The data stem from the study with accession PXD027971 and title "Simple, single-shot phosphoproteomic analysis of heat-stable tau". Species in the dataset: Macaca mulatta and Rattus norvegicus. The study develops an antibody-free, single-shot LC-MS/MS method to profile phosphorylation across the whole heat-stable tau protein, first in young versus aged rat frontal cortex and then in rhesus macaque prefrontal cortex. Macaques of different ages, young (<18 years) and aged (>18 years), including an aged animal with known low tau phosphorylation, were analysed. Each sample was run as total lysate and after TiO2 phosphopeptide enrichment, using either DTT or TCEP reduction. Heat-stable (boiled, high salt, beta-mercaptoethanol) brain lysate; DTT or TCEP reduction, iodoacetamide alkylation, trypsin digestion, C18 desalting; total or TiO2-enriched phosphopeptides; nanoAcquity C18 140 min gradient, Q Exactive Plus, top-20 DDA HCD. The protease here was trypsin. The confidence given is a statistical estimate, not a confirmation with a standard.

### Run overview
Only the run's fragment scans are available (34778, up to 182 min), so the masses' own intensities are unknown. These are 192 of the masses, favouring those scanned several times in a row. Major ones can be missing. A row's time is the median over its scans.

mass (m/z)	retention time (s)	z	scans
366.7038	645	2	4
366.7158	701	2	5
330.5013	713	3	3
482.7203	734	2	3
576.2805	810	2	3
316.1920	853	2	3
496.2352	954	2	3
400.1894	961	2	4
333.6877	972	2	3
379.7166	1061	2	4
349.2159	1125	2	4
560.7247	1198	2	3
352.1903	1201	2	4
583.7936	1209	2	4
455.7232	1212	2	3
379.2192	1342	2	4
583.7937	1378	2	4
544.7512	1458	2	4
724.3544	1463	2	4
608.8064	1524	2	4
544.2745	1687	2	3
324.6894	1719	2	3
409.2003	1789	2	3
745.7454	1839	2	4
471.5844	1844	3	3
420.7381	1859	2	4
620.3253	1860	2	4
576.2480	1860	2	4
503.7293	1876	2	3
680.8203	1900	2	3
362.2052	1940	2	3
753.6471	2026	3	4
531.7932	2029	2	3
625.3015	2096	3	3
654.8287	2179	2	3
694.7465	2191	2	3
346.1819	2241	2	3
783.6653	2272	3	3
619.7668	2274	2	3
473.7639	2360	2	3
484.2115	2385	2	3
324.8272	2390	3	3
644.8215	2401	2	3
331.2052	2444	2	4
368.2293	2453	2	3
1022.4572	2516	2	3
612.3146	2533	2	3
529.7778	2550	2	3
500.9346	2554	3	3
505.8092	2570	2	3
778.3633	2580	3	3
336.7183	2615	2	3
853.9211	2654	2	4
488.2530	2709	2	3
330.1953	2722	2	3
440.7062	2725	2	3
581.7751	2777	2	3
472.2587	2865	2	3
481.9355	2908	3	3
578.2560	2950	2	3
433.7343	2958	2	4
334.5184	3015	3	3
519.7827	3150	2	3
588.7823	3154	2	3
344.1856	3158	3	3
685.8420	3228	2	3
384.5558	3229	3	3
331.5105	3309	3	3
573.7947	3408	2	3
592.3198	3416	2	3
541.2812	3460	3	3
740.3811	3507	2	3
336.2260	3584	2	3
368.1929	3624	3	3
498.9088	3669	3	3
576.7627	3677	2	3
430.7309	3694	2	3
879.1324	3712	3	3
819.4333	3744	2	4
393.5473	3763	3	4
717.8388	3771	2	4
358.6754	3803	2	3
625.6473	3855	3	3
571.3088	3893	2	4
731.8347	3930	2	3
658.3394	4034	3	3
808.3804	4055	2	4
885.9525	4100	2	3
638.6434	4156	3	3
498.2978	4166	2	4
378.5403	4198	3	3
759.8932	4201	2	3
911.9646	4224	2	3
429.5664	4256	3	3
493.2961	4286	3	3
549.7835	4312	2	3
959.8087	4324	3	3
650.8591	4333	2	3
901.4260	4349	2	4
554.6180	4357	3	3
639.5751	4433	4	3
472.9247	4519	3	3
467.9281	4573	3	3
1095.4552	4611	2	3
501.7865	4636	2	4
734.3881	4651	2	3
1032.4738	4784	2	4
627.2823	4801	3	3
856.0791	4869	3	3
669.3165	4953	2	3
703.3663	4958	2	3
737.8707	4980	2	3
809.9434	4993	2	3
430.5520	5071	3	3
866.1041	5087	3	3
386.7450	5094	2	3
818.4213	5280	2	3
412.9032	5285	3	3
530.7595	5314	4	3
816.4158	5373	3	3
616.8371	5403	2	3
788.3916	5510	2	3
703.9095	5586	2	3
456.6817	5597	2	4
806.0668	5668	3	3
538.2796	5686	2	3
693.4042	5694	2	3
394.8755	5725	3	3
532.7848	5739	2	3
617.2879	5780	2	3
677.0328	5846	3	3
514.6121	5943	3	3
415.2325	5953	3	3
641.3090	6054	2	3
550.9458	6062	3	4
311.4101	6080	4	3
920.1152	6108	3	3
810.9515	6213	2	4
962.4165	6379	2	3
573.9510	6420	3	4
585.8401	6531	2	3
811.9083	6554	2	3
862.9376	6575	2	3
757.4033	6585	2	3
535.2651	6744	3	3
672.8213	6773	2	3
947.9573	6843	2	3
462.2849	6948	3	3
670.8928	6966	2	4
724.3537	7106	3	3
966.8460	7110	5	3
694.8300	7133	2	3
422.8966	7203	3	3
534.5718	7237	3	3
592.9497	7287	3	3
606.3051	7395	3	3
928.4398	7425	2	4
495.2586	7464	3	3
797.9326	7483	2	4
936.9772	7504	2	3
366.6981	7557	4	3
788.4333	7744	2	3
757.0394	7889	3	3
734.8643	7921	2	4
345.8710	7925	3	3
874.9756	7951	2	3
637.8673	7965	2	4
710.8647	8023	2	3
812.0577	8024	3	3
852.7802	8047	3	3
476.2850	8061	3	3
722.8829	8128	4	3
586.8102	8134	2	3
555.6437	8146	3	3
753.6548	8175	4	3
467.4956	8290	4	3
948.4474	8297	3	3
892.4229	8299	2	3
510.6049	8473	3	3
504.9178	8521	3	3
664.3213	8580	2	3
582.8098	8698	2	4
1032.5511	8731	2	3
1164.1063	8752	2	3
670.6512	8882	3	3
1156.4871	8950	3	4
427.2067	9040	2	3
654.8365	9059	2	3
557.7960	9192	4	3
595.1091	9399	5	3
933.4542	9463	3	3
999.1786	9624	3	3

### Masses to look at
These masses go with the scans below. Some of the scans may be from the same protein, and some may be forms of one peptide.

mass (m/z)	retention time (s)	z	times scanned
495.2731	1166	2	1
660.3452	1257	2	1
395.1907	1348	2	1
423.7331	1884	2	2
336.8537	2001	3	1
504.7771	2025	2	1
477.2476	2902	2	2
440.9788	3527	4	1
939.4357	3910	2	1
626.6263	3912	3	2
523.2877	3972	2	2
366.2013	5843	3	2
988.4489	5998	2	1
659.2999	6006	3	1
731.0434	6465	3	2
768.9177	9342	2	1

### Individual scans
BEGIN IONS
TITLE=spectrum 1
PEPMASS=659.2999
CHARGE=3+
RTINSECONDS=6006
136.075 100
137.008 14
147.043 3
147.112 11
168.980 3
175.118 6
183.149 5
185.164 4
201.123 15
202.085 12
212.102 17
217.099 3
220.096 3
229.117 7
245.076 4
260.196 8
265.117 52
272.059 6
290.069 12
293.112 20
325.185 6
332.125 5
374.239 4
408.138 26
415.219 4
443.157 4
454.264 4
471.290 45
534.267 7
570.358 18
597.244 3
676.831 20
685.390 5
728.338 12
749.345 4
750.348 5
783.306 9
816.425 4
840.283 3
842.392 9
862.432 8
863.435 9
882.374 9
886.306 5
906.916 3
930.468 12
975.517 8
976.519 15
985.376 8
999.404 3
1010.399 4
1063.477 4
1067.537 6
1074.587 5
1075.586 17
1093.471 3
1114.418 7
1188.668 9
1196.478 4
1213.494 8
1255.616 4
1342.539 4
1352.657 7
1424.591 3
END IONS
Matched peaks: 136.075 imm. Y | 147.112 y1 | 201.123 internal DI-CO | 212.102 internal PN | 217.099 internal IC | 229.117 internal DI | 245.076 internal ED | 260.196 y2 | 265.117 a2 | 293.112 b2 | 325.185 internal PNI | 332.125 internal DIC | 374.239 y3 | 408.138 b3 | 454.264 y4-NH3 | 471.290 y4 | 534.267 y9++ | 570.358 y5 | 676.831 y12++ | 685.390 y6 | 728.338 y13++ | 816.425 y7 | 842.392 y15++ | 906.916 y16++ | 930.468 y8 | 1255.616 y11 | 1352.657 y12
Interpretation: YEDICPSTHNMDVPNIK (99%)

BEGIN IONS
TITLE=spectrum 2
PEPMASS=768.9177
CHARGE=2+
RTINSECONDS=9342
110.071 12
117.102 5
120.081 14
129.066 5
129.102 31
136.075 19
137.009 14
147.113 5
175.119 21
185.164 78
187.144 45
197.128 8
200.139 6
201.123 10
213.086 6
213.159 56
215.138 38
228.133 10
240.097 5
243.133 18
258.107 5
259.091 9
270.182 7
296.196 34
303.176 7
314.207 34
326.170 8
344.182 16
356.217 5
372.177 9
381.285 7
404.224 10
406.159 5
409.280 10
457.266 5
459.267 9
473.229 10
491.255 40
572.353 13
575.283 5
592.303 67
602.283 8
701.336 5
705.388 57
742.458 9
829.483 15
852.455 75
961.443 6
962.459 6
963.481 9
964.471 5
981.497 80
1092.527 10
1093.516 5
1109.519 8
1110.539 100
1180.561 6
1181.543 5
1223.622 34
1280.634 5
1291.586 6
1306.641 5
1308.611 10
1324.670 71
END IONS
Matched peaks: 120.081 imm. F | 175.119 y1 | 185.164 a2 | 187.144 internal TL-CO | 197.128 internal TL-H2O | 201.123 internal VT | 213.159 b2 | 215.138 internal TL | 243.133 internal LE | 259.091 internal EE | 296.196 b3-H2O | 303.176 y2 | 314.207 b3 | 326.170 internal TLE-H2O | 344.182 internal TLE | 372.177 internal LEE | 404.224 y3 | 406.159 internal EEF | 409.280 b4-H2O | 491.255 y4 | 592.303 y5 | 705.388 y6 | 852.455 y7 | 963.481 y8-H2O | 964.471 y8-NH3 | 981.497 y8 | 1092.527 y9-H2O | 1093.516 y9-NH3 | 1110.539 y9 | 1223.622 y10 | 1324.670 y11
Interpretation: LVTLEEFLTSTQR (99%)

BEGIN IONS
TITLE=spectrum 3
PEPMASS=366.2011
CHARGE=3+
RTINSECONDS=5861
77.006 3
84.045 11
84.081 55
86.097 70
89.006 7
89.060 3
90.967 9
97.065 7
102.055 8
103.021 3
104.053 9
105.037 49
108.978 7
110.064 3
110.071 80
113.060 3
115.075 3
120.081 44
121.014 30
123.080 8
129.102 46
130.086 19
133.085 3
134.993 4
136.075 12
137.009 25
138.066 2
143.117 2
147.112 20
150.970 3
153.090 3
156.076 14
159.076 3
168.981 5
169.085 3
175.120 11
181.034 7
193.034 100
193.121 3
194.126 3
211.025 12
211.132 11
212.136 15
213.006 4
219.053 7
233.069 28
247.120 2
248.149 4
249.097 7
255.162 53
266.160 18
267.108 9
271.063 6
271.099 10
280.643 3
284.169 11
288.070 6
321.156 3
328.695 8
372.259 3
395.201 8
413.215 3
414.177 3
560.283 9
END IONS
Matched peaks: 84.045 imm. E-H2O | 84.081 imm. K-NH3 | 86.097 imm. L/I | 102.055 imm. E | 110.071 imm. H | 120.081 imm. F | 129.102 y1-H2O | 130.086 y1-NH3 | 147.112 y1 | 248.149 b2-H2O | 266.160 b2 | 280.643 y4++ | 284.169 y2 | 395.201 y3-H2O | 413.215 y3 | 414.177 internal FEH | 560.283 y4
Interpretation: HKTGLFEHK (99%)

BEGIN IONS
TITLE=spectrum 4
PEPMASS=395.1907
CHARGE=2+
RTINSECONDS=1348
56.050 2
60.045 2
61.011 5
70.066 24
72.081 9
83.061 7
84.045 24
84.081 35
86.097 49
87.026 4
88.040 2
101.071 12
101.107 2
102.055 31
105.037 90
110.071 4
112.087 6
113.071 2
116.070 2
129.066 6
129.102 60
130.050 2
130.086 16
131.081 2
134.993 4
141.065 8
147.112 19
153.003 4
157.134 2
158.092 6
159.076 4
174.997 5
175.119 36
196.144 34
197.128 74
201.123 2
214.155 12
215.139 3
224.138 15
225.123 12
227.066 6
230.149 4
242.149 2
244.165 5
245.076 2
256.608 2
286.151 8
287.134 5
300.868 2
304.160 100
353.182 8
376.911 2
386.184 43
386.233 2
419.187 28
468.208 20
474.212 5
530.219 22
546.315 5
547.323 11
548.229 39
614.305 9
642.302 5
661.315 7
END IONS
Matched peaks: none
Interpretation: unassigned

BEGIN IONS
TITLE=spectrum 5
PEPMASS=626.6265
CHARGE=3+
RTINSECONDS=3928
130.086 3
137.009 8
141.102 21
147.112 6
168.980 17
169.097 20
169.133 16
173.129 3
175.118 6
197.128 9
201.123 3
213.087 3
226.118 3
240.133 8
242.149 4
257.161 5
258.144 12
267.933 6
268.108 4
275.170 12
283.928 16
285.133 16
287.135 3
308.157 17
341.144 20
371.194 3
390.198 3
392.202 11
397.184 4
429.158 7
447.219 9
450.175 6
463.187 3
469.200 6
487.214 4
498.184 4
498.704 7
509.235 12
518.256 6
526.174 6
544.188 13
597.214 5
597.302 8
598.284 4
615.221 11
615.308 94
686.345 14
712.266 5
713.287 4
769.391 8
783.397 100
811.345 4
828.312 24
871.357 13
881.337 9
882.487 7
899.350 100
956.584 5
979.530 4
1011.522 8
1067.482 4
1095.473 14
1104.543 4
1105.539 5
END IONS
Matched peaks: 130.086 y1-NH3 | 141.102 internal AP-CO | 147.112 y1 | 169.097 internal AP | 169.133 internal PV-CO | 197.128 internal PV | 213.087 internal PD | 226.118 internal PAG | 240.133 internal APA | 257.161 y2-H2O | 258.144 y2-NH3 | 275.170 y2 | 285.133 b2 | 308.157 y6++ | 341.144 internal PAGD | 390.198 y3 | 392.202 y8++ | 429.158 internal PDTD | 447.219 y4 | 450.175 b8++ | 469.200 internal PAGDQ | 498.704 b9++ | 509.235 internal PAPAGD | 518.256 y5 | 544.188 internal PDTDD | 597.302 y6-H2O | 598.284 y6-NH3 | 615.221 internal PDTDDA | 615.308 y6 | 686.345 y7 | 713.287 b6 | 783.397 y8 | 828.312 b7 | 871.357 a8 | 881.337 b8-H2O | 899.350 b8 | 1067.482 a10 | 1095.473 b10
Interpretation: FHPDTDDAPVPAPAGDQK (99%)

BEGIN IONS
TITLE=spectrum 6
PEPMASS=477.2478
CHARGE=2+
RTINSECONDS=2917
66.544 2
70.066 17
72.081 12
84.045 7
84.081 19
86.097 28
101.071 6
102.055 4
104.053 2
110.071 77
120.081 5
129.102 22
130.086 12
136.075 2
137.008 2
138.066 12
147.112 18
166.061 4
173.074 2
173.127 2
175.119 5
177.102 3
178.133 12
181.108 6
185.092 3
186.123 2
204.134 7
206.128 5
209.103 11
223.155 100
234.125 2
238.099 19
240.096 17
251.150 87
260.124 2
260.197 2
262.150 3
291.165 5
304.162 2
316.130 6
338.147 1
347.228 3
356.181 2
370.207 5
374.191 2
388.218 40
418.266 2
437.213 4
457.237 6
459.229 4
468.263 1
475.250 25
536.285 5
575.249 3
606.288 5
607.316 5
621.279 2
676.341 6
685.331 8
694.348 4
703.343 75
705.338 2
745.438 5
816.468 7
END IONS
Matched peaks: 70.066 imm. P | 84.081 imm. K-NH3 | 86.097 imm. L/I | 104.053 imm. M | 110.071 imm. H | 129.102 y1-H2O | 130.086 y1-NH3 | 147.112 y1 | 185.092 internal SP | 186.123 y2-H2O | 204.134 y2 | 223.155 a2 | 251.150 b2 | 291.165 y3 | 316.130 internal PMS | 370.207 y4-H2O | 388.218 y4 | 457.237 y5-H2O | 475.250 y5 | 606.288 y6 | 685.331 y7-H2O | 703.343 y7
Interpretation: HLPMSPSGK (99%)

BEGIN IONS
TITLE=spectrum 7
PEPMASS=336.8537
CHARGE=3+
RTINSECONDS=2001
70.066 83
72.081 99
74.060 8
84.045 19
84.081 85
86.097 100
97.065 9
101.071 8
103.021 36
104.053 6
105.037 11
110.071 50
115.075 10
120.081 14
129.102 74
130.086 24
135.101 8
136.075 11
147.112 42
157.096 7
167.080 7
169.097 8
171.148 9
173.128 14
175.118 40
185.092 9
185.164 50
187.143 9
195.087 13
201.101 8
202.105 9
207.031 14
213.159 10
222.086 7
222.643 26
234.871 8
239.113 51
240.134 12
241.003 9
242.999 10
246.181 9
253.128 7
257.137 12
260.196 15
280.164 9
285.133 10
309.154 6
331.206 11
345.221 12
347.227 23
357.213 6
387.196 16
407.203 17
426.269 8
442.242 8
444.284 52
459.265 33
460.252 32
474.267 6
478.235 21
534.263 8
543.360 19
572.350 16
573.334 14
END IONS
Matched peaks: 70.066 imm. P | 74.060 y1++ | 84.081 imm. K-NH3 | 86.097 imm. L/I | 110.071 imm. H | 129.102 y1-H2O | 130.086 y1-NH3 | 147.112 y1 | 222.643 y4++ | 239.113 b2 | 240.134 internal PAA | 260.196 y2 | 347.227 y3 | 407.203 b4 | 426.269 y4-H2O | 444.284 y4 | 478.235 b5
Interpretation: THPAASPSLK (99%)

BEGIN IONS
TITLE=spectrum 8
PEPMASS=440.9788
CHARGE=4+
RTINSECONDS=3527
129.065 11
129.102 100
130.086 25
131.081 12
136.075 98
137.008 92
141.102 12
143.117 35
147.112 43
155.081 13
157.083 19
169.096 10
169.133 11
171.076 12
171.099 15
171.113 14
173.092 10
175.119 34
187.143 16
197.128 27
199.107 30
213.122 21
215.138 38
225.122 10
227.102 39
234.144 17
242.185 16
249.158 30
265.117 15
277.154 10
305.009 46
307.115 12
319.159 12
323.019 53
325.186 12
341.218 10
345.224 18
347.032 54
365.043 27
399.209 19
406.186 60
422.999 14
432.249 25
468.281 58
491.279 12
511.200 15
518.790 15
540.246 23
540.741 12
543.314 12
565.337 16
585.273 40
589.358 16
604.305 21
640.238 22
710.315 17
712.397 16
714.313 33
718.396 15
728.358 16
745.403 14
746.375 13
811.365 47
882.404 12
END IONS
Matched peaks: 175.119 y1 | 242.185 b2 | 325.186 internal PVQ | 399.209 y3 | 406.186 y7++ | 468.281 b4 | 540.246 y10-H2O++ | 540.741 y10-NH3++ | 565.337 b5 | 585.273 y5 | 714.313 y6 | 811.365 y7 | 882.404 y8
Interpretation: KIPEPVQSAPEGESHR (99%)

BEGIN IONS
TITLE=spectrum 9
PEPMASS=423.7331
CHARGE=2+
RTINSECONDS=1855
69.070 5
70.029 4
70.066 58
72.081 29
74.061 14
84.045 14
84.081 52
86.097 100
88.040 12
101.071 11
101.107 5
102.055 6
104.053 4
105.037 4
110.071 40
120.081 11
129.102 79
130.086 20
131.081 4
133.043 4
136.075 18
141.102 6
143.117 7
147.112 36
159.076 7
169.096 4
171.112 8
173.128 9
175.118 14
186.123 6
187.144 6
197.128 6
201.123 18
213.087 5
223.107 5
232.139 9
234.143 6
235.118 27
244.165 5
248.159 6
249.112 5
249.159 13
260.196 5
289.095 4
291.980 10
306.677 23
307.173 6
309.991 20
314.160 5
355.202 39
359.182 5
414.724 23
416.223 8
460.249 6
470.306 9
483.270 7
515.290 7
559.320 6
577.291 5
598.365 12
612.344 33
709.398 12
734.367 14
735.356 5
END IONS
Matched peaks: 70.066 imm. P | 72.081 imm. V | 110.071 imm. H | 175.118 y1 | 232.139 y2 | 235.118 b2 | 306.677 y6++ | 314.160 b3-H2O | 355.202 y7++ | 414.724 prec-H2O++ | 416.223 y4 | 515.290 y5 | 612.344 y6 | 709.398 y7
Interpretation: HPPVSPGR (99%)

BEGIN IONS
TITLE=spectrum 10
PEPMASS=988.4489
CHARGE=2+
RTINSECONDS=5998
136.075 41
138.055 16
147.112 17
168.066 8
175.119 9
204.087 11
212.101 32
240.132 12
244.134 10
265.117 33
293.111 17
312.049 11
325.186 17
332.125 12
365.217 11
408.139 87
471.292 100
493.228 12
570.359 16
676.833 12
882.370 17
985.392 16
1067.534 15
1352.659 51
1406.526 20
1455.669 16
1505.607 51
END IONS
Same neutral mass as scan 1, in a different charge state and at about the same time. Recurring here: scan 1's b2, b3, y1, y4, y5, y12 and y12++.
Matched peaks: 136.075 imm. Y | 147.112 y1 | 212.101 internal PN | 265.117 a2 | 293.111 b2 | 325.186 internal PNI | 332.125 internal DIC | 408.139 b3 | 471.292 y4 | 570.359 y5 | 676.833 y12++ | 1067.534 y9 | 1352.659 y12 | 1406.526 b12 | 1455.669 y13 | 1505.607 b13
Interpretation: YEDICPSTHNMDVPNIK (99%)

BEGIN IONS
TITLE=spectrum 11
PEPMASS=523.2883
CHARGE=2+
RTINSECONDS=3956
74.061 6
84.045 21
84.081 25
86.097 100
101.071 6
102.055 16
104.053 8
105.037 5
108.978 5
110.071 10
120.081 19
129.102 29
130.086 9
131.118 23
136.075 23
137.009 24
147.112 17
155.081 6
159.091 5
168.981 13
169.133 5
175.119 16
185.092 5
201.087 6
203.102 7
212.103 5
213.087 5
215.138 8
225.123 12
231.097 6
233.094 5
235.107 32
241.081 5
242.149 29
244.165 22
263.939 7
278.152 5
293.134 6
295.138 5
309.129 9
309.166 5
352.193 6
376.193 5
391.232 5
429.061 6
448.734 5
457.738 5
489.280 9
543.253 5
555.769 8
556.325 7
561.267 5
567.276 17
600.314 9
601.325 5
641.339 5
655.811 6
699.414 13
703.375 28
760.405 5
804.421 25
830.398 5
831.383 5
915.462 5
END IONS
Matched peaks: 74.061 imm. T | 84.045 imm. Q-NH3 | 84.081 imm. K-NH3 | 86.097 imm. L/I | 101.071 imm. Q | 120.081 imm. F | 129.102 y1-H2O | 130.086 y1-NH3 | 147.112 y1 | 225.123 b2-NH3 | 242.149 b2 | 244.165 y2 | 352.193 y6++ | 391.232 y3 | 457.738 y8-H2O++ | 703.375 y6 | 804.421 y7 | 915.462 y8-NH3
Interpretation: LQTPNTFPK (99%)

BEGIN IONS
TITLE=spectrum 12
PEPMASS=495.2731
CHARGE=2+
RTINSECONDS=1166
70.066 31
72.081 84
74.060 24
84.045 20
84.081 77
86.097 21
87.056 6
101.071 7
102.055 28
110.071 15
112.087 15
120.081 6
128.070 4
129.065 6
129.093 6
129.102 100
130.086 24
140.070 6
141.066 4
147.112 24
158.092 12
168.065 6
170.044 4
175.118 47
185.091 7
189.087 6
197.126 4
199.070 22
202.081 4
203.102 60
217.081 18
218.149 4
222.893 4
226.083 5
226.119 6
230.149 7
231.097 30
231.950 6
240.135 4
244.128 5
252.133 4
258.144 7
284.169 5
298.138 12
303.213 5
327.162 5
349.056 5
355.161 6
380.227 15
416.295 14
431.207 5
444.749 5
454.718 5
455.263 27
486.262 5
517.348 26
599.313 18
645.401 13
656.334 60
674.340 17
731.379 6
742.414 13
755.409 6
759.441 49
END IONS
Matched peaks: 74.060 a1 | 84.045 imm. E-H2O | 84.081 imm. K-NH3 | 86.097 imm. L/I | 87.056 imm. N | 101.071 imm. Q | 102.055 imm. E | 112.087 imm. R-NH3 | 158.092 y1-NH3 | 175.118 y1 | 203.102 a2 | 231.097 b2 | 303.213 y2 | 380.227 y6++ | 416.295 y3 | 444.749 y7++ | 486.262 prec-H2O++ | 517.348 y4 | 645.401 y5 | 742.414 y6-NH3 | 759.441 y6
Interpretation: TENQTIKR (99%)

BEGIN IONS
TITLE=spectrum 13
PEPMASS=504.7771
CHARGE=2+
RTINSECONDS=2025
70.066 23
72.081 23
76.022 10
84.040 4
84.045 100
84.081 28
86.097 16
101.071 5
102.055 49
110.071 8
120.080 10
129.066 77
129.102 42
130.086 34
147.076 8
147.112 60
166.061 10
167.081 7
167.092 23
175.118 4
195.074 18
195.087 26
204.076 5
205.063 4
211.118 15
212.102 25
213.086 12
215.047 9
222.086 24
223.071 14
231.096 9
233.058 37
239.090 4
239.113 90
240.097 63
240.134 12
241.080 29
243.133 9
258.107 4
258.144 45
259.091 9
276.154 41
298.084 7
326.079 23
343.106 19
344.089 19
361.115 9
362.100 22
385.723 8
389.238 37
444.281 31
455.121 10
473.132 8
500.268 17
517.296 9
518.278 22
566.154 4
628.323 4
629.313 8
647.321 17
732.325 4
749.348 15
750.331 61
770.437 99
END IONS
Same neutral mass as scan 7, in a different charge state and at about the same time. Shared peaks include scan 7's b2, y1 and y4.
Matched peaks: 70.066 imm. P | 84.081 imm. K-NH3 | 86.097 imm. L/I | 110.071 imm. H | 129.102 y1-H2O | 130.086 y1-NH3 | 147.112 y1 | 211.118 a2 | 239.113 b2 | 240.134 internal PAA | 385.723 y8++ | 444.281 y4 | 749.348 b8 | 770.437 y8
Interpretation: THPAASPSLK (90%)

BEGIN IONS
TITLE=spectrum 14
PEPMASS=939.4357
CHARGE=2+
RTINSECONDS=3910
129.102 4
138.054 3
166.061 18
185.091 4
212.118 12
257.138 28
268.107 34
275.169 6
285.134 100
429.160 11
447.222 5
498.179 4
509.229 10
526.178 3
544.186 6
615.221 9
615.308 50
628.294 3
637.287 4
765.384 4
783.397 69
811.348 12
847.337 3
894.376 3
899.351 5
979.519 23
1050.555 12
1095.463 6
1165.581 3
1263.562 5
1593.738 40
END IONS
The same neutral mass as scan 5, at another charge and at about the same time. Recurring here: that scan's b2, b8, b10, y2, y4, y6 and y8.
Matched peaks: 129.102 y1-H2O | 257.138 a2 | 275.169 y2 | 285.134 b2 | 429.160 internal PDTD | 447.222 y4 | 544.186 internal PDTDD | 615.221 internal PDTDDA | 615.308 y6 | 765.384 y8-H2O | 783.397 y8 | 899.351 b8 | 979.519 y10 | 1050.555 y11 | 1095.463 b10 | 1165.581 y12 | 1263.562 b12 | 1593.738 y16
Interpretation: FHPDTDDAPVPAPAGDQK (90%)

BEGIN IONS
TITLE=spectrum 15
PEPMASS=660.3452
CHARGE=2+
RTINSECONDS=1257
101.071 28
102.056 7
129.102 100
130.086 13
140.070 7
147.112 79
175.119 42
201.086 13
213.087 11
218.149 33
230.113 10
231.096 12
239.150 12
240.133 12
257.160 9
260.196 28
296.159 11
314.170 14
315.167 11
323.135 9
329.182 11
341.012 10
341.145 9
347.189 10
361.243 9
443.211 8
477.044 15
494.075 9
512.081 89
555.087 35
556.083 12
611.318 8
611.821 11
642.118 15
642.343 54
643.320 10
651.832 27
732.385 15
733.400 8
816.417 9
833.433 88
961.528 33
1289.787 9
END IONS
Matched peaks: 101.071 imm. Q | 102.056 a1 | 129.102 y1-H2O | 130.086 y1-NH3 | 147.112 y1 | 213.087 b2-H2O | 231.096 b2 | 260.196 y2 | 341.145 b3-H2O | 361.243 y3 | 651.832 prec-NH3++ | 732.385 y6 | 833.433 y7 | 961.528 y8
Interpretation: ETQKTENQTIK (99%)

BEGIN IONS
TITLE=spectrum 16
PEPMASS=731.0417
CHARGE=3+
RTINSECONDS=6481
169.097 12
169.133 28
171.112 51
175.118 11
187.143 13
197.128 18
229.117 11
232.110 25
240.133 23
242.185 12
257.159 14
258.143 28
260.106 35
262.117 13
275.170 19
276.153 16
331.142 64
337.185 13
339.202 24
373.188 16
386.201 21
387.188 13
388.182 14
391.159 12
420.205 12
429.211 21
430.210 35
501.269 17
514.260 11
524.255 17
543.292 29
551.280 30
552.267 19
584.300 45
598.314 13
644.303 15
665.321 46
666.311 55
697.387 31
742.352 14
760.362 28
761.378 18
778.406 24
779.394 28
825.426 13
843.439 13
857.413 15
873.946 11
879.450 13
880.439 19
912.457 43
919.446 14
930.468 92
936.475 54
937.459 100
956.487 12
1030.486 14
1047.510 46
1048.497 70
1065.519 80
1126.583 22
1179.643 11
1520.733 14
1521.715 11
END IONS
Matched peaks: none
Interpretation: no reliable match

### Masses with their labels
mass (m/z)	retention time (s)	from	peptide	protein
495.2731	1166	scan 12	TENQTIKR	ANK2
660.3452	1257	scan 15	ETQKTENQTIK	ANK2
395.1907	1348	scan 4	unknown	-
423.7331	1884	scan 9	HPPVSPGR	ANK2
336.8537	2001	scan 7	THPAASPSLK	ANK2
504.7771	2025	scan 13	THPAASPSLK	ANK2
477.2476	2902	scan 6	HLPMSPSGK	ANK2
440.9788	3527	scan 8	KIPEPVQSAPEGESHR	ANK2
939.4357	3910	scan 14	FHPDTDDAPVPAPAGDQK	NUCB1
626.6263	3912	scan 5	FHPDTDDAPVPAPAGDQK	NUCB1
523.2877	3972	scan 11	LQTPNTFPK	NOLC1
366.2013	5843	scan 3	HKTGLFEHK	ANK2
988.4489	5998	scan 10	YEDICPSTHNMDVPNIK	Eif5a
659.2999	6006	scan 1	YEDICPSTHNMDVPNIK	Eif5a
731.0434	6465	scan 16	unknown	-
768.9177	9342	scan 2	LVTLEEFLTSTQR	NUCB1

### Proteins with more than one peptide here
- Scans 2, 5 and 14: 2 peptides of Nucleobindin-1 (NUCB1, F6ZVE3). These scans cover residues 311-323 and 427-444 of its 466 residues.
- Scans 3, 6, 7, 8, 9, 12, 13 and 15: 7 peptides of Ankyrin 2 (ANK2, F7H4E8). These scans cover residues 1801-1810, 1921-1928, 1956-1964, 2002-2010, 2037-2048 and 2087-2102 of its 4045 residues.